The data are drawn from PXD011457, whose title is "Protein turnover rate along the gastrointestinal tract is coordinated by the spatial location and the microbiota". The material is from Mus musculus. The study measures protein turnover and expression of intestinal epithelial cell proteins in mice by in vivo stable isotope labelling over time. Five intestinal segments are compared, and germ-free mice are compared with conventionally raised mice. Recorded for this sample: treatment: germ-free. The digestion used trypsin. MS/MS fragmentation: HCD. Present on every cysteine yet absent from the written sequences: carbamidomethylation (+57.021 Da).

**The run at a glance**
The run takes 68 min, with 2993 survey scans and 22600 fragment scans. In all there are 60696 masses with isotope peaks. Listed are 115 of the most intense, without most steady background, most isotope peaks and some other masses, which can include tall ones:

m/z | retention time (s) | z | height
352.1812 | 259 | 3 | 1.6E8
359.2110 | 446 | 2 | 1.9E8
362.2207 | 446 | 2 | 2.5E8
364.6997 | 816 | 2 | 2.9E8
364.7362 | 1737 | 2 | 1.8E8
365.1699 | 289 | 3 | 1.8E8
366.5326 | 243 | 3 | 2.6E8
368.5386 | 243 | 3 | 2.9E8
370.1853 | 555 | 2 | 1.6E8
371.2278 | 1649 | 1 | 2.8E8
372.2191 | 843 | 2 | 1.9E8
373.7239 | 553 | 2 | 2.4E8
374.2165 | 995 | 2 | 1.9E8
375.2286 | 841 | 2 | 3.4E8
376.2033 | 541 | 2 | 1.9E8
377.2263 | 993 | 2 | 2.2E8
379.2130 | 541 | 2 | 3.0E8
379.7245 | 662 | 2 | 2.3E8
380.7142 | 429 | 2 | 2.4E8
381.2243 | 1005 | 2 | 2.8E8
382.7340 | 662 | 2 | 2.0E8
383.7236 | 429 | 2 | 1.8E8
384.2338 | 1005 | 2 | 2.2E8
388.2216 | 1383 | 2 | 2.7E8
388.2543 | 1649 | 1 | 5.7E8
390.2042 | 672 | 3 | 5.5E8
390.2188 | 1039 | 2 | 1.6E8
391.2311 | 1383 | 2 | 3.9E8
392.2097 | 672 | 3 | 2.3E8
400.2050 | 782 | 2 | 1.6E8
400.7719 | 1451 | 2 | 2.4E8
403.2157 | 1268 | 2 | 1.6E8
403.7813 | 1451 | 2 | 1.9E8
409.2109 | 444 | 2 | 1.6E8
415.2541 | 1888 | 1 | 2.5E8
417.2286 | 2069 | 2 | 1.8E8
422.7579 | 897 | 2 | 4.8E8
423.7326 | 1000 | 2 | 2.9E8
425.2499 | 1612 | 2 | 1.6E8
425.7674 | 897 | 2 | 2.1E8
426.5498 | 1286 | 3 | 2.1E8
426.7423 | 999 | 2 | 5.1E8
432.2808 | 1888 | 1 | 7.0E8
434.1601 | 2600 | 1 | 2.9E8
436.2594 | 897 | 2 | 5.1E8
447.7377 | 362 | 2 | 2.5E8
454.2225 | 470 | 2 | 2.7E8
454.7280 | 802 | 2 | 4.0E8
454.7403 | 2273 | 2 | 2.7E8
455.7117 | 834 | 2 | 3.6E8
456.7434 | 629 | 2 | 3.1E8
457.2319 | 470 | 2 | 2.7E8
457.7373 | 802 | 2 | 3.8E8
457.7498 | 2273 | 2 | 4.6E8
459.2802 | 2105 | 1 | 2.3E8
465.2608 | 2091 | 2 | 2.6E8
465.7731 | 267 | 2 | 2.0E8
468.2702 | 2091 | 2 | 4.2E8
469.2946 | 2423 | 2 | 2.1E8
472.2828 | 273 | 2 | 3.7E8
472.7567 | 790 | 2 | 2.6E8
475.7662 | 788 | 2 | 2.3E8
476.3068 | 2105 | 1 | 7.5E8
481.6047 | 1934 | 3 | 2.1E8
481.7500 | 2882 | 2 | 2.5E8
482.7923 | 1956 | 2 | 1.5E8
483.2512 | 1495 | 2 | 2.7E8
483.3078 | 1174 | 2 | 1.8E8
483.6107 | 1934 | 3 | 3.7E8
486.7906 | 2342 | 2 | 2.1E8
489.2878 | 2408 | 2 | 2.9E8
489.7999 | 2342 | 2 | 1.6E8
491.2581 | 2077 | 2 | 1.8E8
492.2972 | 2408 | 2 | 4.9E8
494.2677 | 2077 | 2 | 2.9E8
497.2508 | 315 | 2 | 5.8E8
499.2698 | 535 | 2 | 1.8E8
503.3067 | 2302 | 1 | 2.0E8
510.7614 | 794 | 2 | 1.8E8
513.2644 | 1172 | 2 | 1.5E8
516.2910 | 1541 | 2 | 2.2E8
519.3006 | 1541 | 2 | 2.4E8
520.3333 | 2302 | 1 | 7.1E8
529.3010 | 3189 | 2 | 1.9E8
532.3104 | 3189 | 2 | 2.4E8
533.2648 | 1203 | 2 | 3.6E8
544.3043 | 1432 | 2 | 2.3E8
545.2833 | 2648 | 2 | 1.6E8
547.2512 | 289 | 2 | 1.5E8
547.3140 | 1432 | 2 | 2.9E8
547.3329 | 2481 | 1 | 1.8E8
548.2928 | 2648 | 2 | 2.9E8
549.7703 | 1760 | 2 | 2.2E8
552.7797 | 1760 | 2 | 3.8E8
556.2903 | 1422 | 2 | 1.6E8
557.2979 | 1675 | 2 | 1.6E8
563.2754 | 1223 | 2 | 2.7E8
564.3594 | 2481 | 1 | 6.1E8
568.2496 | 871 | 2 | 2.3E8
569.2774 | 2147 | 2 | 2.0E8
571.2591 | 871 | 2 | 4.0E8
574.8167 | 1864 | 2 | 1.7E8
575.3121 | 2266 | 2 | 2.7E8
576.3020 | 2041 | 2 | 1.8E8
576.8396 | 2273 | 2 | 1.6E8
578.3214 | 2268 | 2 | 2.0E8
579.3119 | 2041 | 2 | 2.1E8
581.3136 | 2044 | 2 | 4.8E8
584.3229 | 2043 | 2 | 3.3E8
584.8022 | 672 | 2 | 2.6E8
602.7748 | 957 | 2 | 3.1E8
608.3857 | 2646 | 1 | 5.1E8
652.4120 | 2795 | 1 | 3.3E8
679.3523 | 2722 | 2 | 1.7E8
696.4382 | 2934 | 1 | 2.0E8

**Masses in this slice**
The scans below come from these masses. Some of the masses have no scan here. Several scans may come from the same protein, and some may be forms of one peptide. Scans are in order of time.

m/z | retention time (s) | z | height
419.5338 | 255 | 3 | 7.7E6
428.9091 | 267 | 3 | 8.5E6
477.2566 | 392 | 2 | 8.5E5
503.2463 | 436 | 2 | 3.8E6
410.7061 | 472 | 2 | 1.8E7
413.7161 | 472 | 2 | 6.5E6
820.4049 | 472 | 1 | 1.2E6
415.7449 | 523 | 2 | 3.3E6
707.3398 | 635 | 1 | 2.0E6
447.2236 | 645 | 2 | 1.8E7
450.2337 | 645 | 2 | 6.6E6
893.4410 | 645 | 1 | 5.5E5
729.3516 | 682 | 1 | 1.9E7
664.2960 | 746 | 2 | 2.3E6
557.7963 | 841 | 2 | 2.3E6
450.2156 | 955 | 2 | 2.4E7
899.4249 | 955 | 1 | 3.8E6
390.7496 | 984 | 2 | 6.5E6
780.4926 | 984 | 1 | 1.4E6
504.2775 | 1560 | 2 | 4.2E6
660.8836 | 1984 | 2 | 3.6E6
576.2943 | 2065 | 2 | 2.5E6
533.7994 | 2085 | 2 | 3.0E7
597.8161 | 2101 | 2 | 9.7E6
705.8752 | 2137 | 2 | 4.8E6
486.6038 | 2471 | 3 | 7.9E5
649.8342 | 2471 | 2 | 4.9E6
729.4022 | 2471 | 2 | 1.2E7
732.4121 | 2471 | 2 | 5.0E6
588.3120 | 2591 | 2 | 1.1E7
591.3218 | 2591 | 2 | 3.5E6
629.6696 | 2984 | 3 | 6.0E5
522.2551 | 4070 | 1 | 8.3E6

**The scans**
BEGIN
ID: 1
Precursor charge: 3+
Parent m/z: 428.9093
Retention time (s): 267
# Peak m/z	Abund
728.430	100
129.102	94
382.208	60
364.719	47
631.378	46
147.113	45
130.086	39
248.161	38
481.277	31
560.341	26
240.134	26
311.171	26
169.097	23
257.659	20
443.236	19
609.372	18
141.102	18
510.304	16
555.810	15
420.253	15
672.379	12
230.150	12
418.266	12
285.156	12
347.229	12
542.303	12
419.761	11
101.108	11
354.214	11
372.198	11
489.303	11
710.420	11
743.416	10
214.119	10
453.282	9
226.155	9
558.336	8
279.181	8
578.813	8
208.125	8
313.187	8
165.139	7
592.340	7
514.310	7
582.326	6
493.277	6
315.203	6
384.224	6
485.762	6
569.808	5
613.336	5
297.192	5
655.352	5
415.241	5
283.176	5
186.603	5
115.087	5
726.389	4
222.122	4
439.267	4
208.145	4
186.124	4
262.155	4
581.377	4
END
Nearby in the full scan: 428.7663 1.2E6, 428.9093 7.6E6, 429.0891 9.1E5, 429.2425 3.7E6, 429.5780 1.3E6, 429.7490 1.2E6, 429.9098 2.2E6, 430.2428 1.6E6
Explained peaks: {"147.11": "y1 +K", "315.20": "y3 +PA", "558.34": "y5 +SR", "672.38": "y6 +N", "743.42": "y7 +A", "592.34": "y11^2", "372.20": "b3 +TNR", "186.60": "b3^2", "443.24": "b4 +A", "222.12": "b4^2", "542.30": "b5 +V", "613.34": "b6 +A", "485.76": "b9^2 +NSR", "569.81": "b11^2 +PA", "129.10": "y1-H2O", "130.09": "y1-NH3", "655.35": "y6-NH3", "726.39": "y7-NH3", "415.24": "a4", "514.31": "a5", "101.11": "imm(K)"}
Likeliest peptide: TNRAVANSRPAK, probability 0.99
Apparently also in the isolation window: KPAAAAVTK, 2+, precursor 428.77. Ions: b2 226.16, y2 248.16, b3 297.19, y3 347.23, y4 418.27, b5 439.27, y5 489.30, b6 510.30, y6 560.34, b7 609.37, y7 631.38, b8 710.42, y8 728.43

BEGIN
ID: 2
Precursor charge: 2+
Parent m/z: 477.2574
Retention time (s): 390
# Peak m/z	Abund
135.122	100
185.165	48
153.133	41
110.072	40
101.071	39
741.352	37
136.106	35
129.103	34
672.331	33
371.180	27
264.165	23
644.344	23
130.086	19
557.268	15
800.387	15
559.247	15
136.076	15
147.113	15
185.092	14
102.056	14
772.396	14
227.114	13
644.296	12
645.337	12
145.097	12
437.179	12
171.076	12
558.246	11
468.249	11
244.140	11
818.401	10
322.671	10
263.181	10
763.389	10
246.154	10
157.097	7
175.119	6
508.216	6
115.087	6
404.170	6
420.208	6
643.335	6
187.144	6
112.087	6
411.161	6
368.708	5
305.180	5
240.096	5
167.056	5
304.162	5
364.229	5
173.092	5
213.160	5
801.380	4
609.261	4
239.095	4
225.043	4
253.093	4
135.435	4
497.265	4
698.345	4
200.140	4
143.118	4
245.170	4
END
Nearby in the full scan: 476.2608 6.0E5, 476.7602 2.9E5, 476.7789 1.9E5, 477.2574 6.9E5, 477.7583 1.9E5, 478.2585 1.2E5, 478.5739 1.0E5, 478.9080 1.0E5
Explained peaks: {"147.11": "y1 +K", "305.18": "y3 +AS", "420.21": "y4 +D", "557.27": "y5 +H", "644.30": "y6 +S", "741.35": "y7 +P", "371.18": "y7^2", "213.16": "b2 +VL", "129.10": "y1-H2O", "130.09": "y1-NH3", "185.17": "a2", "468.25": "prec-H2O^2", "411.16": "int SHDA", "437.18": "int PSHD", "508.22": "int PSHDA", "110.07": "imm(H)"}
Likeliest peptide: VLPSHDASK, probability 0.95

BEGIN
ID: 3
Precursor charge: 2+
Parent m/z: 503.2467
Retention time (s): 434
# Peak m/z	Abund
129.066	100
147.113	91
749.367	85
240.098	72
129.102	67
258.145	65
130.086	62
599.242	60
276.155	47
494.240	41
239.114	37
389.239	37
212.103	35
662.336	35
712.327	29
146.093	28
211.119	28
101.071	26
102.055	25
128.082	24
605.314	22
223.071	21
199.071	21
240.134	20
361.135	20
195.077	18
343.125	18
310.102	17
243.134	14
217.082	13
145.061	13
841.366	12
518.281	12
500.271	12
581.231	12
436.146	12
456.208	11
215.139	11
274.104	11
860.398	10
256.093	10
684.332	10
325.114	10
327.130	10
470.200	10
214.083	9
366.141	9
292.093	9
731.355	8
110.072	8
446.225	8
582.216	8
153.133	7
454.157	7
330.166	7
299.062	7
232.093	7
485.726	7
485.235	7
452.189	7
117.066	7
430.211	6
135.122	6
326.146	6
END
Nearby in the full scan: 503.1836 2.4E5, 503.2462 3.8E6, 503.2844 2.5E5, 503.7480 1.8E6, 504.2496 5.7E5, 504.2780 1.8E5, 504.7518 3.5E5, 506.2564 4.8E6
Explained peaks: {"147.11": "y1 +K", "276.16": "y2 +E", "389.24": "y3 +L", "518.28": "y4 +E", "605.31": "y5 +S", "662.34": "y6 +G", "749.37": "y7 +S", "129.10": "y1-H2O", "130.09": "y1-NH3", "258.15": "y2-H2O", "500.27": "y4-H2O", "731.36": "y7-H2O", "860.40": "y8-NH3", "430.21": "y8-H2O^2", "239.11": "b2-H2O", "240.10": "b2-NH3", "326.15": "b3-H2O", "327.13": "b3-NH3", "470.20": "b5-H2O", "599.24": "b6-H2O", "712.33": "b7-H2O", "841.37": "b8-H2O", "101.07": "a1", "494.24": "prec-H2O^2", "117.07": "int SG-CO", "145.06": "int SG", "199.07": "int SE-H2O", "214.08": "int SGS-H2O", "215.14": "int EL-CO", "217.08": "int SE", "232.09": "int SGS", "243.13": "int EL", "256.09": "int GSE-H2O", "274.10": "int GSE", "330.17": "int SEL", "361.14": "int SGSE", "102.06": "imm(E)"}
Likeliest peptide: QQSGSELEK, probability 0.99

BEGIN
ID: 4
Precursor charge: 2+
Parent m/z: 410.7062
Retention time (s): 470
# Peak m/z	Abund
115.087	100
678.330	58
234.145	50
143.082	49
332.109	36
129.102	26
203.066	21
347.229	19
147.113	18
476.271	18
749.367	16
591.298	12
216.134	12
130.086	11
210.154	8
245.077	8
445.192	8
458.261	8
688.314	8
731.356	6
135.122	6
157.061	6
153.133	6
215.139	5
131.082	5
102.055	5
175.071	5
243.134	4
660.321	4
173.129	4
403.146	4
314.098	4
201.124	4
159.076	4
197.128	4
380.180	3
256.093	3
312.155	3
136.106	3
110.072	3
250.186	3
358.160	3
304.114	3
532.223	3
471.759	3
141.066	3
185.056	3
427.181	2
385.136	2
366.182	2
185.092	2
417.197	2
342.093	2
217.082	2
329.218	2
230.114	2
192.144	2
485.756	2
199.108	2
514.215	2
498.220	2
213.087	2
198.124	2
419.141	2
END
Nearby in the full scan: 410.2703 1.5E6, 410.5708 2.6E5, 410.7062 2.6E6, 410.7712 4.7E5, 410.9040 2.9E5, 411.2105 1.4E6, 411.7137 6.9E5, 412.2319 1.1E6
Explained peaks: {"147.11": "y1 +K", "234.15": "y2 +S", "347.23": "y3 +L", "476.27": "y4 +E", "591.30": "y5 +D", "678.33": "y6 +S", "749.37": "y7 +A", "143.08": "b2 +AA", "230.11": "b3 +S", "129.10": "y1-H2O", "130.09": "y1-NH3", "216.13": "y2-H2O", "329.22": "y3-H2O", "458.26": "y4-H2O", "660.32": "y6-H2O", "731.36": "y7-H2O", "366.18": "y7-H2O^2", "115.09": "a2", "131.08": "int AS-CO", "141.07": "int AS-H2O", "159.08": "int AS", "173.13": "int LS-CO", "175.07": "int SD-CO", "185.06": "int SD-H2O", "201.12": "int LS", "203.07": "int SD", "215.14": "int EL-CO", "217.08": "int DE-CO", "243.13": "int EL", "245.08": "int DE", "314.10": "int SDE-H2O", "332.11": "int SDE", "358.16": "int DEL", "403.15": "int ASDE", "445.19": "int SDEL", "102.06": "imm(E)"}
Likeliest peptide: AASDELSK, probability 0.99

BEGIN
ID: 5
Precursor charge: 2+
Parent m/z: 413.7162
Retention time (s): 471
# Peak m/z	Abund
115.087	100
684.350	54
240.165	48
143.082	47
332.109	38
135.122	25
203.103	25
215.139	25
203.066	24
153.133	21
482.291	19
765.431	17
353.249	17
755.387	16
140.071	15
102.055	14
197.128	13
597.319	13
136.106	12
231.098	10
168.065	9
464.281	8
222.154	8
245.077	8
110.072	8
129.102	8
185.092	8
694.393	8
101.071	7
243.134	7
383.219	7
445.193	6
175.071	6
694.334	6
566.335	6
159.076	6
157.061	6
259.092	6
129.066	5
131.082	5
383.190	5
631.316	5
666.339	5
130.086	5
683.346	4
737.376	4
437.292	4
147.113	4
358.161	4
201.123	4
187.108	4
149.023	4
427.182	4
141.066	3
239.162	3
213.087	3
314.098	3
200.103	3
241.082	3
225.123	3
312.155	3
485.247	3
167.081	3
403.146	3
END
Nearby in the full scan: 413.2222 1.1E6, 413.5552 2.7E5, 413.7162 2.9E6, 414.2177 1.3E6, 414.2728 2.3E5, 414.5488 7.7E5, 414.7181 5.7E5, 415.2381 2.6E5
Against scan 4, this peptide measures about 6.02 Da heavier. Shared peaks include scan 4's b2. Shifted by that mass: that scan's y1 to 153.13, y2 to 240.17, y3 to 353.25, y4 to 482.29, y5 to 597.32.
Explained peaks: {"153.13": "y1 +K[Label:13C(6)]", "240.17": "y2 +S", "353.25": "y3 +L", "482.29": "y4 +E", "597.32": "y5 +D", "684.35": "y6 +S", "755.39": "y7 +A", "143.08": "b2 +AA", "135.12": "y1-H2O", "136.11": "y1-NH3", "222.15": "y2-H2O", "464.28": "y4-H2O", "666.34": "y6-H2O", "737.38": "y7-H2O", "115.09": "a2", "131.08": "int AS-CO", "141.07": "int AS-H2O", "159.08": "int AS", "175.07": "int SD-CO", "201.12": "int LS", "203.07": "int SD", "215.14": "int EL-CO", "225.12": "int EL-H2O", "243.13": "int EL", "245.08": "int DE", "314.10": "int SDE-H2O", "332.11": "int SDE", "358.16": "int DEL", "403.15": "int ASDE", "445.19": "int SDEL", "102.06": "imm(E)"}
Likeliest peptide: AASDELSK[Label:13C(6)], probability 0.99

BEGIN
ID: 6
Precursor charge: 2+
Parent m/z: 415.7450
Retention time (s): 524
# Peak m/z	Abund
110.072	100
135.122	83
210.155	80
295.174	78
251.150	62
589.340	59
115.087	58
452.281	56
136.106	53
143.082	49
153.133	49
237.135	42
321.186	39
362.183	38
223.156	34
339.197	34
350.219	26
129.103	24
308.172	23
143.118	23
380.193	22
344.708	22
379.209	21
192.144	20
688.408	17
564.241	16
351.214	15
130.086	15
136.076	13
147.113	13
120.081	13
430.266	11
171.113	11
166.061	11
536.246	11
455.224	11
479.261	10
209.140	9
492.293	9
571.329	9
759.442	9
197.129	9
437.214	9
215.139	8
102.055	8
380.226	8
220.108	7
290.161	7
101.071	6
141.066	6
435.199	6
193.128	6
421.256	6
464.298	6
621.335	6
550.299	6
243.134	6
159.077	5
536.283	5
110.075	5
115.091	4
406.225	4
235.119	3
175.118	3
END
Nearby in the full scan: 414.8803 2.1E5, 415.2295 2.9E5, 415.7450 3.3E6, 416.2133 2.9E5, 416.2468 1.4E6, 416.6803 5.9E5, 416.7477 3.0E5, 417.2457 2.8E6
Explained peaks: {"153.13": "y1 +K[Label:13C(6)]", "210.16": "y2 +G", "339.20": "y3 +E", "452.28": "y4 +L", "589.34": "y5 +H", "295.17": "y5^2", "688.41": "y6 +V", "344.71": "y6^2", "759.44": "y7 +A", "380.23": "y7^2", "143.08": "b2 +AA", "379.21": "b4 +VH", "492.29": "b5 +L", "621.34": "b6 +E", "135.12": "y1-H2O", "136.11": "y1-NH3", "192.14": "y2-H2O", "193.13": "y2-NH3", "321.19": "y3-H2O", "571.33": "y5-H2O", "115.09": "a2", "351.21": "a4", "464.30": "a5", "143.12": "int AV-CO", "171.11": "int AV", "209.14": "int VH-CO", "215.14": "int LE-CO", "223.16": "int HL-CO", "237.14": "int VH", "243.13": "int LE", "251.15": "int HL", "308.17": "int AVH", "350.22": "int VHL", "362.18": "int HLE-H2O", "380.19": "int HLE", "421.26": "int AVHL", "437.21": "int HLEG", "479.26": "int VHLE", "102.06": "imm(E)", "110.07": "imm(H)"}
Likeliest peptide: AAVHLEGK[Label:13C(6)], probability 0.99

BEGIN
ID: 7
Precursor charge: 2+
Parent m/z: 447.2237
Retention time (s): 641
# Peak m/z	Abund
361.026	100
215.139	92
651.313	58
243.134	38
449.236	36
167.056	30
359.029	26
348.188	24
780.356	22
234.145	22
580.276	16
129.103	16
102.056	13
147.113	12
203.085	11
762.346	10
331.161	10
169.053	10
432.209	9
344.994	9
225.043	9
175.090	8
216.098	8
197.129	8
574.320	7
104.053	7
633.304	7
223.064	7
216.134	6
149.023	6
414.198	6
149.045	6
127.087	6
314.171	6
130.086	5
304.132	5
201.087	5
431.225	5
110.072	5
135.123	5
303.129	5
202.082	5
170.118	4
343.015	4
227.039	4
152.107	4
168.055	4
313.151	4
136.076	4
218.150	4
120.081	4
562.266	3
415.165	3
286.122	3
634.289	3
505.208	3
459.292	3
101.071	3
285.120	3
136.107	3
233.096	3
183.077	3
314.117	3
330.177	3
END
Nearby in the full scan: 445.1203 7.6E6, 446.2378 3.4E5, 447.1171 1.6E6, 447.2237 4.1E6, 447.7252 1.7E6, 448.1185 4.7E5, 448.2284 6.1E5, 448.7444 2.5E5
Explained peaks: {"147.11": "y1 +K", "234.15": "y2 +S", "348.19": "y3 +N", "449.24": "y4 +T", "580.28": "y5 +M", "651.31": "y6 +A", "780.36": "y7 +E", "243.13": "b2 +LE", "314.17": "b3 +A", "129.10": "y1-H2O", "130.09": "y1-NH3", "216.13": "y2-H2O", "330.18": "y3-H2O", "331.16": "y3-NH3", "431.23": "y4-H2O", "432.21": "y4-NH3", "562.27": "y5-H2O", "633.30": "y6-H2O", "634.29": "y6-NH3", "762.35": "y7-H2O", "215.14": "a2", "175.09": "int AM-CO", "183.08": "int EA-H2O", "201.09": "int EA", "202.08": "int NS", "203.09": "int AM", "216.10": "int TN", "233.10": "int MT", "285.12": "int TNS-H2O", "286.12": "int AMT-H2O", "303.13": "int TNS", "304.13": "int AMT", "102.06": "imm(E)", "104.05": "imm(M)"}
Likeliest peptide: LEAMTNSK, probability 0.99

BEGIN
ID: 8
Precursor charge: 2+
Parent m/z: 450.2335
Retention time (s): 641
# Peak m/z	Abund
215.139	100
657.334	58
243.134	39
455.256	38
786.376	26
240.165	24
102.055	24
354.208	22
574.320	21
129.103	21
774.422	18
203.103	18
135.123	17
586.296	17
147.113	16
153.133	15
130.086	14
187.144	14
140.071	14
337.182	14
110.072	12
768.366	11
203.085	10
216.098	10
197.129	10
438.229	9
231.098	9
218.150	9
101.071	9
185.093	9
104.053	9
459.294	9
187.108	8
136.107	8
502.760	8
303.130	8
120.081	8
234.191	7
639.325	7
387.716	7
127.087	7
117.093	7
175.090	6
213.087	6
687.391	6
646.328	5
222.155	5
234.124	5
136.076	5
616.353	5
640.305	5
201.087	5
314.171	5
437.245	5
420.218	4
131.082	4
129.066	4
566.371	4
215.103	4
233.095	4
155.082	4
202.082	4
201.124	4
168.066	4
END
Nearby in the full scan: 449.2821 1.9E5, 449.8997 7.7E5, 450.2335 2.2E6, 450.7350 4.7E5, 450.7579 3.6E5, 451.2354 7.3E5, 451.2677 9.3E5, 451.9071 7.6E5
Relative to scan 7, this peptide measures about 6.02 Da heavier. Shared peaks include that scan's b2 and b3. Shifted by that mass: that scan's y1 to 153.13, y2 to 240.17, y3 to 354.21, y4 to 455.26, y5 to 586.30.
Explained peaks: {"153.13": "y1 +K[Label:13C(6)]", "240.17": "y2 +S", "354.21": "y3 +N", "455.26": "y4 +T", "586.30": "y5 +M", "657.33": "y6 +A", "786.38": "y7 +E", "243.13": "b2 +LE", "314.17": "b3 +A", "135.12": "y1-H2O", "136.11": "y1-NH3", "222.16": "y2-H2O", "337.18": "y3-NH3", "437.25": "y4-H2O", "438.23": "y4-NH3", "639.33": "y6-H2O", "640.31": "y6-NH3", "768.37": "y7-H2O", "215.14": "a2", "175.09": "int AM-CO", "201.09": "int EA", "202.08": "int NS", "203.09": "int AM", "216.10": "int TN", "233.10": "int MT", "303.13": "int TNS", "102.06": "imm(E)", "104.05": "imm(M)"}
Likeliest peptide: LEAMTNSK[Label:13C(6)], probability 0.99

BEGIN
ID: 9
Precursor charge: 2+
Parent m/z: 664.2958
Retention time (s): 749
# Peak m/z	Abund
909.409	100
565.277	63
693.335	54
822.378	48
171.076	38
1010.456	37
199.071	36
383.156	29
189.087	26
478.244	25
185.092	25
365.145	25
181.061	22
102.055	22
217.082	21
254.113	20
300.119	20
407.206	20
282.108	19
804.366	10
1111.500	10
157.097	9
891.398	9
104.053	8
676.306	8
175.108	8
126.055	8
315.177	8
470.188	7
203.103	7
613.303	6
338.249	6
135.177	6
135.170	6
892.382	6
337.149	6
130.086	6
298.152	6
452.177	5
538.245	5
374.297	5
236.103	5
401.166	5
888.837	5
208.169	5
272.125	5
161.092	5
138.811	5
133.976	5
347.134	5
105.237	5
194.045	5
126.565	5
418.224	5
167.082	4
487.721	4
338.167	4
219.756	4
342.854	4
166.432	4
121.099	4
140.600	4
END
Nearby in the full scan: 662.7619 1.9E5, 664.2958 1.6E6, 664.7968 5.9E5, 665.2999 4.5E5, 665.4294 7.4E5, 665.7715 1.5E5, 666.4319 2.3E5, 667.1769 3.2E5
Explained peaks: {"407.21": "y3 +RMT", "478.24": "y4 +A", "565.28": "y5 +S", "693.34": "y6 +Q", "822.38": "y7 +E", "909.41": "y8 +S", "1010.46": "y9 +T", "1111.50": "y10 +T", "217.08": "b2 +ES", "676.31": "y6-NH3", "338.17": "y6-H2O^2", "804.37": "y7-H2O", "891.40": "y8-H2O", "892.38": "y8-NH3", "199.07": "b2-H2O", "300.12": "b3-H2O", "401.17": "b4-H2O", "102.06": "a1", "189.09": "a2", "175.11": "int TT-CO", "185.09": "int TT-H2O", "203.10": "int TT", "315.18": "int SAR", "104.05": "imm(M)"}
Likeliest peptide: ESTTSEQSARMT, probability 0.99

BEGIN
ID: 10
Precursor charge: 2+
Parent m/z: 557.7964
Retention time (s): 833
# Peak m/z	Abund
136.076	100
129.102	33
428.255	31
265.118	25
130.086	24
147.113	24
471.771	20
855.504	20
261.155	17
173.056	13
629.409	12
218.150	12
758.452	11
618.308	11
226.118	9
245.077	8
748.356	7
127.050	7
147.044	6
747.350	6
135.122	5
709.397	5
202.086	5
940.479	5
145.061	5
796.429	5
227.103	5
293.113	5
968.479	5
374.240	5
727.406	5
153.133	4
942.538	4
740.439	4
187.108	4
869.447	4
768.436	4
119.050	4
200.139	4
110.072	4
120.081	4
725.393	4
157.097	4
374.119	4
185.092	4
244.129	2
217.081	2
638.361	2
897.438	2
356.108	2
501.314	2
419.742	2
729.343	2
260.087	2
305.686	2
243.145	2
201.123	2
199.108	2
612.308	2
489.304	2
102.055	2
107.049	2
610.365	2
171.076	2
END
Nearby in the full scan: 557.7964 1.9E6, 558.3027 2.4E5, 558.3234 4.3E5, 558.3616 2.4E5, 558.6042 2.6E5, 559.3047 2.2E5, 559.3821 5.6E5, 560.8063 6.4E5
Explained peaks: {"147.11": "y1 +K", "218.15": "y2 +A", "629.41": "y6", "758.45": "y7 +E", "855.50": "y8 +P", "428.26": "y8^2", "942.54": "y9 +S", "471.77": "y9^2", "173.06": "b2 +GD", "260.09": "b3 +S", "897.44": "b9", "968.48": "b10 +A", "129.10": "y1-H2O", "130.09": "y1-NH3", "200.14": "y2-H2O", "201.12": "y2-NH3", "740.44": "y7-H2O", "419.74": "y8-NH3^2", "145.06": "a2", "869.45": "a9", "940.48": "a10", "638.36": "int PEARAL", "102.06": "imm(E)"}
Likeliest peptide: GDSPEARALAK, probability 0.99

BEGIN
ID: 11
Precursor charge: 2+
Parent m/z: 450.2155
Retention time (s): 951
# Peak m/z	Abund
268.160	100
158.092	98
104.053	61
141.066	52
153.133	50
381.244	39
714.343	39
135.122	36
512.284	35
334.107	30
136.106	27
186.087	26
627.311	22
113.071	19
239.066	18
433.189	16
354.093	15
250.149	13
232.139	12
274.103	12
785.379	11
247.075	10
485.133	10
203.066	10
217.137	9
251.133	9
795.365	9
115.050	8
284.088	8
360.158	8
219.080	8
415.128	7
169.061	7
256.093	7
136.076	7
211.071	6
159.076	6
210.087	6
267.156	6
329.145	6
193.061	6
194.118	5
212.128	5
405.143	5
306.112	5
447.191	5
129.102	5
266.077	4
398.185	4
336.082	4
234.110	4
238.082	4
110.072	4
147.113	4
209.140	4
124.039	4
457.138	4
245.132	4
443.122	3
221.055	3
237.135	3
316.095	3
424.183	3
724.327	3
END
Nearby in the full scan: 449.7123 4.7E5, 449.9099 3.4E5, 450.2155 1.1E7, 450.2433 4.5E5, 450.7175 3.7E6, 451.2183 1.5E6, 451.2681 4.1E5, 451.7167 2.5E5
Explained peaks: {"153.13": "y1 +K[Label:13C(6)]", "268.16": "y2 +D", "381.24": "y3 +I", "512.28": "y4 +M", "627.31": "y5 +D", "714.34": "y6 +S", "785.38": "y7 +A", "186.09": "b2 +NA", "135.12": "y1-H2O", "136.11": "y1-NH3", "250.15": "y2-H2O", "251.13": "y2-NH3", "169.06": "b2-NH3", "256.09": "b3-NH3", "158.09": "a2", "141.07": "int AS-H2O", "159.08": "int AS", "203.07": "int SD", "217.14": "int MI-CO", "219.08": "int DM-CO", "245.13": "int MI", "247.08": "int DM", "274.10": "int ASD", "316.10": "int SDM-H2O", "334.11": "int SDM", "360.16": "int DMI", "405.14": "int ASDM", "447.19": "int SDMI", "104.05": "imm(M)"}
Likeliest peptide: NASDMIDK[Label:13C(6)], probability 0.99

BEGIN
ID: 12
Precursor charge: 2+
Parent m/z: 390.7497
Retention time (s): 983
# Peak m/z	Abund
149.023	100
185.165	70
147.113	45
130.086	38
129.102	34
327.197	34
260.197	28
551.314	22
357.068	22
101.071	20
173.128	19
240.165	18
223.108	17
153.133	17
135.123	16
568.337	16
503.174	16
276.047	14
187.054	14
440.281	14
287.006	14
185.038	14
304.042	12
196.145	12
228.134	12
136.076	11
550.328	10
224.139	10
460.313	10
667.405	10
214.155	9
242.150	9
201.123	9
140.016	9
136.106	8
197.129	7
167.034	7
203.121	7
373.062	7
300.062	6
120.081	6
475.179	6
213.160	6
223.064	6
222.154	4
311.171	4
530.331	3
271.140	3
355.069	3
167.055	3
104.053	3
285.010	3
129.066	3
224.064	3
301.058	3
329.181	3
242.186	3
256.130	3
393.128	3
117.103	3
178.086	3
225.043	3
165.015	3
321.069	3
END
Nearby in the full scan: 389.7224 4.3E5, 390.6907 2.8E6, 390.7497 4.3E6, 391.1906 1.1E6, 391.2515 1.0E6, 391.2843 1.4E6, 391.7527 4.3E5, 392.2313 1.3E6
Explained peaks: {"153.13": "y1 +K[Label:13C(6)]", "240.17": "y2 +S", "327.20": "y3 +S", "440.28": "y4 +L", "568.34": "y5 +Q", "667.41": "y6 +V", "213.16": "b2 +LV", "135.12": "y1-H2O", "136.11": "y1-NH3", "222.15": "y2-H2O", "550.33": "y5-H2O", "551.31": "y5-NH3", "185.17": "a2", "311.17": "int QLS-H2O", "329.18": "int QLS", "101.07": "imm(Q)"}
Likeliest peptide: LVQLSSK[Label:13C(6)], probability 0.99

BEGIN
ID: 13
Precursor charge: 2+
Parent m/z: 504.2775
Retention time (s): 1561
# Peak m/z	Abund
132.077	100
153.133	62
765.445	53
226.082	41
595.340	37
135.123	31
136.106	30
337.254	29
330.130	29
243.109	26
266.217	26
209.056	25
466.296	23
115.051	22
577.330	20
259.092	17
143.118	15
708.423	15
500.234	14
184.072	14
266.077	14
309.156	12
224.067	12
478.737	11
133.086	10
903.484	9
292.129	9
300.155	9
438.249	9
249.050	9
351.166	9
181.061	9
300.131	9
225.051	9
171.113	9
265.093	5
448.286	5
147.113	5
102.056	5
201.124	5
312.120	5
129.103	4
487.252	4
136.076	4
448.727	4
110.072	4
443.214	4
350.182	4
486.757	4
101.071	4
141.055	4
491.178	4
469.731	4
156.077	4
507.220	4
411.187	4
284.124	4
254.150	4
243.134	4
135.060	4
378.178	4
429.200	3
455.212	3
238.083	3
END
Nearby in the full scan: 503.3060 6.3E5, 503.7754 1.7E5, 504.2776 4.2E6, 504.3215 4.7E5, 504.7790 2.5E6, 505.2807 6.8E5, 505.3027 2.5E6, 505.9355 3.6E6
Explained peaks: {"153.13": "y1 +K[Label:13C(6)]", "266.22": "y2 +L", "337.25": "y3 +A", "466.30": "y4 +E", "595.34": "y5 +E", "708.42": "y6 +I", "765.45": "y7 +G", "243.11": "b2 +NQ", "300.13": "b3 +G", "135.12": "y1-H2O", "136.11": "y1-NH3", "448.29": "y4-H2O", "577.33": "y5-H2O", "438.25": "y8-H2O^2", "226.08": "b2-NH3", "143.12": "int GI-CO", "171.11": "int GI", "243.13": "int IE", "259.09": "int EE", "300.16": "int GIE", "312.12": "int EEA-H2O", "330.13": "int EEA", "429.20": "int GIEE", "443.21": "int IEEA", "101.07": "imm(Q)", "102.06": "imm(E)"}
Likeliest peptide: NQGIEEALK[Label:13C(6)], probability 0.99

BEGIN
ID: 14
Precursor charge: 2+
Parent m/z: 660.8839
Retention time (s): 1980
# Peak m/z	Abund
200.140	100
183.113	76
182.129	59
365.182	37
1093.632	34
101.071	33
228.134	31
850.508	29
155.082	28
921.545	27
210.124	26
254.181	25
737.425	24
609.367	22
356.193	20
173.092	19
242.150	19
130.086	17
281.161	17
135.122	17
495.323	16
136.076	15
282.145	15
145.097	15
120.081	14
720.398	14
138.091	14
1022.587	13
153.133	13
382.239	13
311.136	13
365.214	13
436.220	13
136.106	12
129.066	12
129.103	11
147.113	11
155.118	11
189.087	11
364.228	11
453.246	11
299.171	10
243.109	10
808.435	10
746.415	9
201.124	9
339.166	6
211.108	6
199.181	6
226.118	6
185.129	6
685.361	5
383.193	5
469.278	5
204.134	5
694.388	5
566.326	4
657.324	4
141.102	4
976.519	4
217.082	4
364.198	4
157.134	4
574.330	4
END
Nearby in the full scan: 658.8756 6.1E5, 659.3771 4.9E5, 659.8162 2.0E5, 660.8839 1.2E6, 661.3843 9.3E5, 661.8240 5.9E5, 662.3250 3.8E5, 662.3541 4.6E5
Explained peaks: {"153.13": "y1 +K[Label:13C(6)]", "254.18": "y2 +T", "382.24": "y3 +Q", "495.32": "y4 +L", "609.37": "y5 +N", "737.43": "y6 +Q", "850.51": "y7 +L", "921.55": "y8 +A", "1022.59": "y9 +T", "1093.63": "y10 +A", "228.13": "b2 +QV", "299.17": "b3 +A", "135.12": "y1-H2O", "136.11": "y1-NH3", "364.23": "y3-H2O", "365.21": "y3-NH3", "720.40": "y6-NH3", "210.12": "b2-H2O", "211.11": "b2-NH3", "281.16": "b3-H2O", "282.15": "b3-NH3", "383.19": "b4-NH3", "453.25": "b5-H2O", "566.33": "b6-H2O", "694.39": "b7-H2O", "808.44": "b8-H2O", "101.07": "a1", "200.14": "a2", "145.10": "int AT-CO", "155.08": "int AT-H2O", "157.13": "int AL-CO", "173.09": "int AT", "185.13": "int AL", "242.15": "int LQ", "243.11": "int QN", "356.19": "int LQN", "469.28": "int LQNL"}
Likeliest peptide: QVATALQNLQTK[Label:13C(6)], probability 0.99

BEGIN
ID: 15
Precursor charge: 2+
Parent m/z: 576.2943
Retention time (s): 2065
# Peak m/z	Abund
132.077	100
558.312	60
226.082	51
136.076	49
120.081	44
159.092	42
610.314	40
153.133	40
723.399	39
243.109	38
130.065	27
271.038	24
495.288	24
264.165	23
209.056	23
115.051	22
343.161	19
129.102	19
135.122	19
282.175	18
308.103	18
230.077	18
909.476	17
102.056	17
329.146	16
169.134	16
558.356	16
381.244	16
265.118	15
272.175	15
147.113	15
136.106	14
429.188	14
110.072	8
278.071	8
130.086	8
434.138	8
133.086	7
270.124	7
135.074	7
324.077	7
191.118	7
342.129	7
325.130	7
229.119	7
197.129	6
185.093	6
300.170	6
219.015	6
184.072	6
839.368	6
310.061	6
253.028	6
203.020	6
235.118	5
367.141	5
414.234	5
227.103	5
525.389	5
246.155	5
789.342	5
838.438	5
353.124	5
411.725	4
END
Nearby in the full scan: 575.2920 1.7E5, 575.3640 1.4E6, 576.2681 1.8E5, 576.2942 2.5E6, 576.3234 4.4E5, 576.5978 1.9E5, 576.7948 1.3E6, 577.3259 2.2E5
Explained peaks: {"153.13": "y1 +K[Label:13C(6)]", "282.18": "y2 +E", "381.24": "y3 +V", "495.29": "y4 +N", "610.31": "y5 +D", "723.40": "y6 +I", "909.48": "y7 +W", "243.11": "b2 +NQ", "429.19": "b3 +W", "135.12": "y1-H2O", "136.11": "y1-NH3", "264.17": "y2-H2O", "226.08": "b2-NH3", "329.15": "int DNV", "343.16": "int IDN", "102.06": "imm(E)", "159.09": "imm(W)"}
Likeliest peptide: NQWIDNVEK[Label:13C(6)], probability 0.99

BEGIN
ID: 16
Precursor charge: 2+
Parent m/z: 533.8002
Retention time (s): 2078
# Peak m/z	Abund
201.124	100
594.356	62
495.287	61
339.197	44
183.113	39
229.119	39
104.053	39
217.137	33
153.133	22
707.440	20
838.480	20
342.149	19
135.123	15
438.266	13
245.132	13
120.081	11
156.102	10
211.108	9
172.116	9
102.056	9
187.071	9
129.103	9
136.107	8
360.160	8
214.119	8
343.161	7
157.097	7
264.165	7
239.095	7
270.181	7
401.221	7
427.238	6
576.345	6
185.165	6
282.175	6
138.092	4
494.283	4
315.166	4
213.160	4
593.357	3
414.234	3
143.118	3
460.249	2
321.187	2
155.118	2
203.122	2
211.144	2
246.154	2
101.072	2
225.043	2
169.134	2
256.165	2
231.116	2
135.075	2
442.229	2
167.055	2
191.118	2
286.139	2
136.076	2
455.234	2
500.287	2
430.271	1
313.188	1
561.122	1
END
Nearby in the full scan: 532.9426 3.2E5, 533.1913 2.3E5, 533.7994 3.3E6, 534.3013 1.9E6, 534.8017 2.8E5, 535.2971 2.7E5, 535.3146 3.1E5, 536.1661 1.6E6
Explained peaks: {"153.13": "y1 +K[Label:13C(6)]", "282.18": "y2 +E", "339.20": "y3 +G", "438.27": "y4 +V", "495.29": "y5 +G", "594.36": "y6 +V", "707.44": "y7 +I", "838.48": "y8 +M", "229.12": "b2 +EV", "360.16": "b3 +M", "135.12": "y1-H2O", "136.11": "y1-NH3", "264.17": "y2-H2O", "321.19": "y3-H2O", "576.35": "y6-H2O", "211.11": "b2-H2O", "342.15": "b3-H2O", "455.23": "b4-H2O", "102.06": "a1", "201.12": "a2", "129.10": "int VG-CO", "157.10": "int VG", "185.17": "int IV-CO", "187.07": "int GE", "203.12": "int VM-CO", "213.16": "int IV", "214.12": "int GVG", "217.14": "int MI-CO", "231.12": "int VM", "245.13": "int MI", "256.17": "int VGV", "270.18": "int IVG", "286.14": "int VGE", "313.19": "int VGVG", "343.16": "int GVGE", "401.22": "int MIVG", "104.05": "imm(M)"}
Likeliest peptide: EVMIVGVGEK[Label:13C(6)], probability 0.99

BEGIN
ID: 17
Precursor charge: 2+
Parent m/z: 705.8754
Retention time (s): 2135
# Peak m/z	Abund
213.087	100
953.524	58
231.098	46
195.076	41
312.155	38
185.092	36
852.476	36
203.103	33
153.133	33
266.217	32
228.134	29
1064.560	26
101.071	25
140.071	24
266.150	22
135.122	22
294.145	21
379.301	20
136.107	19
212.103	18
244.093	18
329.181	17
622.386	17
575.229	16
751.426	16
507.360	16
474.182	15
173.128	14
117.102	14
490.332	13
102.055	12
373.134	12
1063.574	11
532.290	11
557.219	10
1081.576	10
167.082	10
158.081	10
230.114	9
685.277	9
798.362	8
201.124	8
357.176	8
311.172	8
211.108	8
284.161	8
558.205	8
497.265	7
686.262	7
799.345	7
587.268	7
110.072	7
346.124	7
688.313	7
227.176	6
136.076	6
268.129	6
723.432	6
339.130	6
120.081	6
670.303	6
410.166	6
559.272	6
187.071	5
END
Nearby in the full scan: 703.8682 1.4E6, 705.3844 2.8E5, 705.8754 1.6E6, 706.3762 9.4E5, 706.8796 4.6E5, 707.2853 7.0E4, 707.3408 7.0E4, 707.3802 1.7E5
Explained peaks: {"153.13": "y1 +K[Label:13C(6)]", "266.22": "y2 +L", "379.30": "y3 +I", "507.36": "y4 +Q", "622.39": "y5 +D", "751.43": "y6 +E", "852.48": "y7 +T", "953.52": "y8 +T", "1081.58": "y9 +Q", "231.10": "b2 +ET", "559.27": "b5 +VQT", "135.12": "y1-H2O", "136.11": "y1-NH3", "490.33": "y4-NH3", "1063.57": "y9-H2O", "1064.56": "y9-NH3", "532.29": "y9-H2O^2", "213.09": "b2-H2O", "312.16": "b3-H2O", "102.06": "a1", "203.10": "a2", "173.13": "int TV-CO", "201.12": "int TV", "212.10": "int QT-H2O", "227.18": "int IL", "228.13": "int VQ", "230.11": "int QT", "244.09": "int DQ", "311.17": "int TVQ-H2O", "329.18": "int TVQ", "346.12": "int TED", "357.18": "int DQI", "373.13": "int EDQ", "474.18": "int TEDQ", "101.07": "imm(Q)"}
Likeliest peptide: ETVQTTEDQILK[Label:13C(6)], probability 0.99

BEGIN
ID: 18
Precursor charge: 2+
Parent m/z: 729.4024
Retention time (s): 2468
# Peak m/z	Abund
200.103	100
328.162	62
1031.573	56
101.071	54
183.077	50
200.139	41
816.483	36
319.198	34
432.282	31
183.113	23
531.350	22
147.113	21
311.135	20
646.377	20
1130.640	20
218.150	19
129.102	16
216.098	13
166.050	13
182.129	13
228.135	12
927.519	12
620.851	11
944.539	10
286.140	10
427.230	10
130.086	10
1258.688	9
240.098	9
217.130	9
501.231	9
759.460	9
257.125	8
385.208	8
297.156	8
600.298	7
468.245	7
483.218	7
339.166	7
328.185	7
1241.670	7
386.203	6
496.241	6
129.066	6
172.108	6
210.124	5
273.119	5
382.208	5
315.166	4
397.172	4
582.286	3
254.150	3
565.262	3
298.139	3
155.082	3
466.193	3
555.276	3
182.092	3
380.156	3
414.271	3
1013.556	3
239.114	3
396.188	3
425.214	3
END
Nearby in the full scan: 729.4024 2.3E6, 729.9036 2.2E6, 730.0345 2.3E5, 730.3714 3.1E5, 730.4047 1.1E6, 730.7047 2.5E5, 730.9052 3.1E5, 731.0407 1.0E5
Explained peaks: {"147.11": "y1 +K", "218.15": "y2 +A", "319.20": "y3 +T", "432.28": "y4 +L", "531.35": "y5 +V", "646.38": "y6 +D", "759.46": "y7 +L", "816.48": "y8 +G", "944.54": "y9 +Q", "1031.57": "y10 +S", "1130.64": "y11 +V", "200.10": "b2 +AQ", "328.16": "b3 +Q", "427.23": "b4 +V", "129.10": "y1-H2O", "130.09": "y1-NH3", "200.14": "y2-H2O", "414.27": "y4-H2O", "927.52": "y9-NH3", "1013.56": "y10-H2O", "1241.67": "y12-NH3", "620.85": "y12-H2O^2", "182.09": "b2-H2O", "183.08": "b2-NH3", "311.14": "b3-NH3", "172.11": "a2", "216.10": "int SQ", "228.14": "int QV", "257.13": "int QQ", "273.12": "int SQG", "286.14": "int GLD", "297.16": "int QVS-H2O", "315.17": "int QVS", "328.19": "int LDV", "385.21": "int GLDV", "386.20": "int SQGL", "101.07": "imm(Q)"}
Likeliest peptide: AQQVSQGLDVLTAK, probability 0.99

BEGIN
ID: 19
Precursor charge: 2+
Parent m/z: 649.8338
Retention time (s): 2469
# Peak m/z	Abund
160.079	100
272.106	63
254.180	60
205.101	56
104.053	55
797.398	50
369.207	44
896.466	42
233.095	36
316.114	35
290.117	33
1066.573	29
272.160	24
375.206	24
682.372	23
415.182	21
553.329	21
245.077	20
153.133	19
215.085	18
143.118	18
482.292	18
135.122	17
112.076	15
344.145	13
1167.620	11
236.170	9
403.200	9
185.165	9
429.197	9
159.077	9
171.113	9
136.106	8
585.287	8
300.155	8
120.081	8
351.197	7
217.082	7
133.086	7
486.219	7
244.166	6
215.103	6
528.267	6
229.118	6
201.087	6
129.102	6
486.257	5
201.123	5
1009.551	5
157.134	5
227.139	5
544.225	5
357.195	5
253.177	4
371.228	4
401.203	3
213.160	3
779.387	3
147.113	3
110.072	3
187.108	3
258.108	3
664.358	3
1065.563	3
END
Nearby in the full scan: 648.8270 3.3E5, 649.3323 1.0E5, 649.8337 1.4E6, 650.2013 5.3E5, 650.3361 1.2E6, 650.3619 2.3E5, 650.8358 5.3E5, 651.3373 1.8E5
Explained peaks: {"153.13": "y1 +K[Label:13C(6)]", "254.18": "y2 +T", "369.21": "y3 +D", "482.29": "y4 +I", "553.33": "y5 +A", "682.37": "y6 +E", "797.40": "y7 +D", "896.47": "y8 +V", "1009.55": "y9 +L", "1066.57": "y10 +G", "1167.62": "y11 +T", "233.10": "b2 +MT", "290.12": "b3 +G", "403.20": "b4 +L", "135.12": "y1-H2O", "136.11": "y1-NH3", "236.17": "y2-H2O", "351.20": "y3-H2O", "664.36": "y6-H2O", "779.39": "y7-H2O", "215.09": "b2-H2O", "272.11": "b3-H2O", "205.10": "a2", "375.21": "a4", "143.12": "int GL-CO", "159.08": "int TG", "171.11": "int GL", "185.17": "int LV-CO", "187.11": "int VD-CO", "201.09": "int EA", "201.12": "int ID-CO", "213.16": "int LV", "215.10": "int VD", "217.08": "int DT", "229.12": "int ID", "245.08": "int DE", "272.16": "int TGL", "300.16": "int AID", "316.11": "int DEA", "344.15": "int VDE", "371.23": "int TGLV", "401.20": "int AIDT", "415.18": "int VDEA", "429.20": "int DEAI", "104.05": "imm(M)"}
Likeliest peptide: MTGLVDEAIDTK[Label:13C(6)], probability 0.99

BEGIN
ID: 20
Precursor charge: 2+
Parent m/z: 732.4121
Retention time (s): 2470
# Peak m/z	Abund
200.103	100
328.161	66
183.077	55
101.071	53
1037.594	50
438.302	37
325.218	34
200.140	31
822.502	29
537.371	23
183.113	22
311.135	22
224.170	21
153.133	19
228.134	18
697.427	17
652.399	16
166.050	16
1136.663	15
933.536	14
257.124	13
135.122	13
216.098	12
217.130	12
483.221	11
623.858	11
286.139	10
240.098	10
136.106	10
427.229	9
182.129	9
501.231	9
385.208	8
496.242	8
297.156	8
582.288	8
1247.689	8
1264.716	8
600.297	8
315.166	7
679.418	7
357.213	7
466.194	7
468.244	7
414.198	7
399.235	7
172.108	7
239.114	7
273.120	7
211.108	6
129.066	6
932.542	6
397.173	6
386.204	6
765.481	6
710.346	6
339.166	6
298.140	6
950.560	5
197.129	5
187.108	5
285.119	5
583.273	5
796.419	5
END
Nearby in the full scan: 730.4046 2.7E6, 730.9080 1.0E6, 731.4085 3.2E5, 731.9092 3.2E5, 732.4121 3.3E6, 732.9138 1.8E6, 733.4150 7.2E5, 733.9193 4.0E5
Compared with scan 18, the neutral mass is about 6.02 Da heavier. The peaks in common include scan 18's b2, b3 and b4. Moved by the same mass: scan 18's y1 to 153.13, y2 to 224.17, y3 to 325.22, y4 to 438.30, y5 to 537.37.
Explained peaks: {"153.13": "y1 +K[Label:13C(6)]", "224.17": "y2 +A", "325.22": "y3 +T", "438.30": "y4 +L", "537.37": "y5 +V", "652.40": "y6 +D", "765.48": "y7 +L", "822.50": "y8 +G", "950.56": "y9 +Q", "1037.59": "y10 +S", "1136.66": "y11 +V", "1264.72": "y12 +Q", "200.10": "b2 +AQ", "328.16": "b3 +Q", "427.23": "b4 +V", "135.12": "y1-H2O", "136.11": "y1-NH3", "932.54": "y9-H2O", "933.54": "y9-NH3", "1247.69": "y12-NH3", "623.86": "y12-H2O^2", "183.08": "b2-NH3", "311.14": "b3-NH3", "172.11": "a2", "399.24": "a4", "187.11": "int VS", "200.14": "int QV-CO", "216.10": "int SQ", "228.13": "int QV", "257.12": "int QQ", "273.12": "int SQG", "286.14": "int GLD", "297.16": "int QVS-H2O", "315.17": "int QVS", "385.21": "int GLDV", "386.20": "int SQGL", "414.20": "int QGLD", "101.07": "imm(Q)"}
Likeliest peptide: AQQVSQGLDVLTAK[Label:13C(6)], probability 0.99

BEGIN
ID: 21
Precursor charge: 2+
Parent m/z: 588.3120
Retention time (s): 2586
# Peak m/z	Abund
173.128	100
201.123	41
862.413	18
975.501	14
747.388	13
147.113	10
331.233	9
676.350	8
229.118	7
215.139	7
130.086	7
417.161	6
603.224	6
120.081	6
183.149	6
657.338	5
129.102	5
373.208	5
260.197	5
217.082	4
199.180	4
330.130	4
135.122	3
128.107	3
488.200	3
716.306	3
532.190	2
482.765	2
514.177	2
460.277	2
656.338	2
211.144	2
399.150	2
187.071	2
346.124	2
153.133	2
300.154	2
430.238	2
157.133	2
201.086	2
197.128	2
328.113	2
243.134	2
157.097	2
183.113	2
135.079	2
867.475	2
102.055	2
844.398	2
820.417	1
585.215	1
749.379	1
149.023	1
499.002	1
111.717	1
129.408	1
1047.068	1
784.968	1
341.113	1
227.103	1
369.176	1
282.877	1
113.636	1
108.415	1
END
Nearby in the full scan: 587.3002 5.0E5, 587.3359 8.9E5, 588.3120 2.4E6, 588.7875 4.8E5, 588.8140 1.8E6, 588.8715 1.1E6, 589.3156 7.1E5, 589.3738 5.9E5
Explained peaks: {"147.11": "y1 +K", "260.20": "y2 +I", "331.23": "y3 +A", "460.28": "y4 +E", "676.35": "y6 +SE", "747.39": "y7 +A", "862.41": "y8 +D", "975.50": "y9 +L", "201.12": "b2 +SL", "129.10": "y1-H2O", "130.09": "y1-NH3", "844.40": "y8-H2O", "183.11": "b2-H2O", "173.13": "a2", "187.07": "int DA", "201.09": "int EA", "217.08": "int SE", "229.12": "int LD", "300.15": "int LDA", "328.11": "int SEE-H2O", "330.13": "int EEA", "346.12": "int SEE", "417.16": "int ASEE", "102.06": "imm(E)"}
Likeliest peptide: SLLDASEEAIK, probability 0.99

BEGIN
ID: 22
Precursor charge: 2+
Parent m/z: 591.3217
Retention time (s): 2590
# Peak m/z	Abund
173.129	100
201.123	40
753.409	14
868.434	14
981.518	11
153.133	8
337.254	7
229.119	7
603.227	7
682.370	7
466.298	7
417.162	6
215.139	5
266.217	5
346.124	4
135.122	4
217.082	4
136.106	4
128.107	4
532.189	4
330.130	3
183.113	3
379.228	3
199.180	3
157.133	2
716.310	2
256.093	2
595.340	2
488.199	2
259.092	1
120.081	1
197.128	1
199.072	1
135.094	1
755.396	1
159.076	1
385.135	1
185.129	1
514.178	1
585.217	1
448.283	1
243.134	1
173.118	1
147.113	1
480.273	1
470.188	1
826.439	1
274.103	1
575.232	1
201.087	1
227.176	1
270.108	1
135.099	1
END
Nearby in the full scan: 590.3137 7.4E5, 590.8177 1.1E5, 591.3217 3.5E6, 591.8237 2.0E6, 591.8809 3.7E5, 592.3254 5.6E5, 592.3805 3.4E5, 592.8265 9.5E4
Against scan 21, the neutral mass is about 6.02 Da heavier. Shared peaks include that scan's b2. Moved by the same mass: that scan's y1 to 153.13, y2 to 266.22, y3 to 337.25, y4 to 466.30, y6 to 682.37.
Explained peaks: {"153.13": "y1 +K[Label:13C(6)]", "266.22": "y2 +I", "337.25": "y3 +A", "466.30": "y4 +E", "595.34": "y5 +E", "682.37": "y6 +S", "753.41": "y7 +A", "868.43": "y8 +D", "981.52": "y9 +L", "201.12": "b2 +SL", "135.12": "y1-H2O", "136.11": "y1-NH3", "448.28": "y4-H2O", "183.11": "b2-H2O", "173.13": "a2", "157.13": "int AI-CO", "159.08": "int AS", "185.13": "int AI", "199.07": "int SE-H2O", "199.18": "int LL-CO", "201.09": "int EA", "217.08": "int SE", "227.18": "int LL", "229.12": "int LD", "256.09": "int DAS-H2O", "259.09": "int EE", "274.10": "int DAS", "330.13": "int EEA", "346.12": "int SEE", "417.16": "int ASEE"}
Likeliest peptide: SLLDASEEAIK[Label:13C(6)], probability 0.99

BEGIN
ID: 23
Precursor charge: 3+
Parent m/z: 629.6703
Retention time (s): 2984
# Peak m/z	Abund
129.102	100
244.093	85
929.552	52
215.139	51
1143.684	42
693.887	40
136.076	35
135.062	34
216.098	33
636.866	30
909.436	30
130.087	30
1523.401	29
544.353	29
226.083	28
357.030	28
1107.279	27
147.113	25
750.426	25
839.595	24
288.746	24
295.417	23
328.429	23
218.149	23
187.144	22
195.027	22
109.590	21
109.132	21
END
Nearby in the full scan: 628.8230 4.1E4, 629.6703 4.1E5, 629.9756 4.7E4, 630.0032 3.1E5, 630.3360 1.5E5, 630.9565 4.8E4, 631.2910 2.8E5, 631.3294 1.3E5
Explained peaks: {"147.11": "y1 +K", "218.15": "y2 +A", "929.55": "y8", "1143.68": "y10 +TL", "636.87": "y11^2 +E", "693.89": "y12^2 +N", "750.43": "y13^2 +L", "129.10": "y1-H2O", "130.09": "y1-NH3"}
Likeliest peptide: GSNELNETLLQRINSAK, probability 0.90

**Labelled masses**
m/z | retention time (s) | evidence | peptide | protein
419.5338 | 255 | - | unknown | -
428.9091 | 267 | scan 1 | TNRAVANSRPAK | Vcl
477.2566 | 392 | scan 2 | VLPSHDASK | Flnc
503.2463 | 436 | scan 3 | QQSGSELEK | Eps8l2
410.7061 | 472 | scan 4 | AASDELSK | Vcl
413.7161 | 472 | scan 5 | AASDELSK[Label:13C(6)] | Vcl
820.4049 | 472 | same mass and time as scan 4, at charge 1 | AASDELSK | Vcl
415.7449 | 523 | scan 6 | AAVHLEGK[Label:13C(6)] | Vcl
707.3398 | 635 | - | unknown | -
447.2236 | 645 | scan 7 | LEAMTNSK | Vcl
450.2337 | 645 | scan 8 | LEAMTNSK[Label:13C(6)] | Vcl
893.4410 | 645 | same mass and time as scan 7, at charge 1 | LEAMTNSK | Vcl
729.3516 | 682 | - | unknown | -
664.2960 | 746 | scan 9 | ESTTSEQSARMT | Atp5f1c
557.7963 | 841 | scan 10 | GDSPEARALAK | Vcl
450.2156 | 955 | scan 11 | NASDMIDK[Label:13C(6)] | Atp5f1c
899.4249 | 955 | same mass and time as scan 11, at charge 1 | NASDMIDK[Label:13C(6)] | Atp5f1c
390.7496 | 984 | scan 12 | LVQLSSK[Label:13C(6)] | Eps8l2
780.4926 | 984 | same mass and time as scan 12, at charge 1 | LVQLSSK[Label:13C(6)] | Eps8l2
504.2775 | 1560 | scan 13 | NQGIEEALK[Label:13C(6)] | Vcl
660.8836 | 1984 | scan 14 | QVATALQNLQTK[Label:13C(6)] | Vcl
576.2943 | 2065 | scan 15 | NQWIDNVEK[Label:13C(6)] | Vcl
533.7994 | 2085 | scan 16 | EVMIVGVGEK[Label:13C(6)] | Atp5f1c
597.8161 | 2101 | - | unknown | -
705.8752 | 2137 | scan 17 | ETVQTTEDQILK[Label:13C(6)] | Vcl
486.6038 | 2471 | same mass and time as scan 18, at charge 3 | AQQVSQGLDVLTAK | Vcl
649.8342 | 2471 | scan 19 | MTGLVDEAIDTK[Label:13C(6)] | Vcl
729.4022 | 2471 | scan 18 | AQQVSQGLDVLTAK | Vcl
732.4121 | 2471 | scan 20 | AQQVSQGLDVLTAK[Label:13C(6)] | Vcl
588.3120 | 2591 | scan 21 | SLLDASEEAIK | Vcl
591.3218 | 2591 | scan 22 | SLLDASEEAIK[Label:13C(6)] | Vcl
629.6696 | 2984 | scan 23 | GSNELNETLLQRINSAK | Ddc
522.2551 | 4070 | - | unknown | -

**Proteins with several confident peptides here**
- Scans 1, 4, 5, 6, 7, 8, 10, 13, 14, 15, 17, 18, 19, 20, 21 and 22: 12 peptides of Vinculin (Vcl, Q64727). These scans cover residues 60-71, 220-228, 353-366, 374-381, 454-496, 700-731 and 785-792 of its 1066 residues.
- Scans 3 and 12: 2 peptides of Epidermal growth factor receptor kinase substrate 8-like protein 2 (Eps8l2, Q99K30). These scans cover residues 78-84 and 694-702 of its 729 residues.
- Scans 9, 11 and 16: 3 peptides of ATP synthase F(1) complex subunit gamma, mitochondrial (Atp5f1c, Q91VR2). These scans cover residues 127-136, 244-255 and 263-270 of its 298 residues.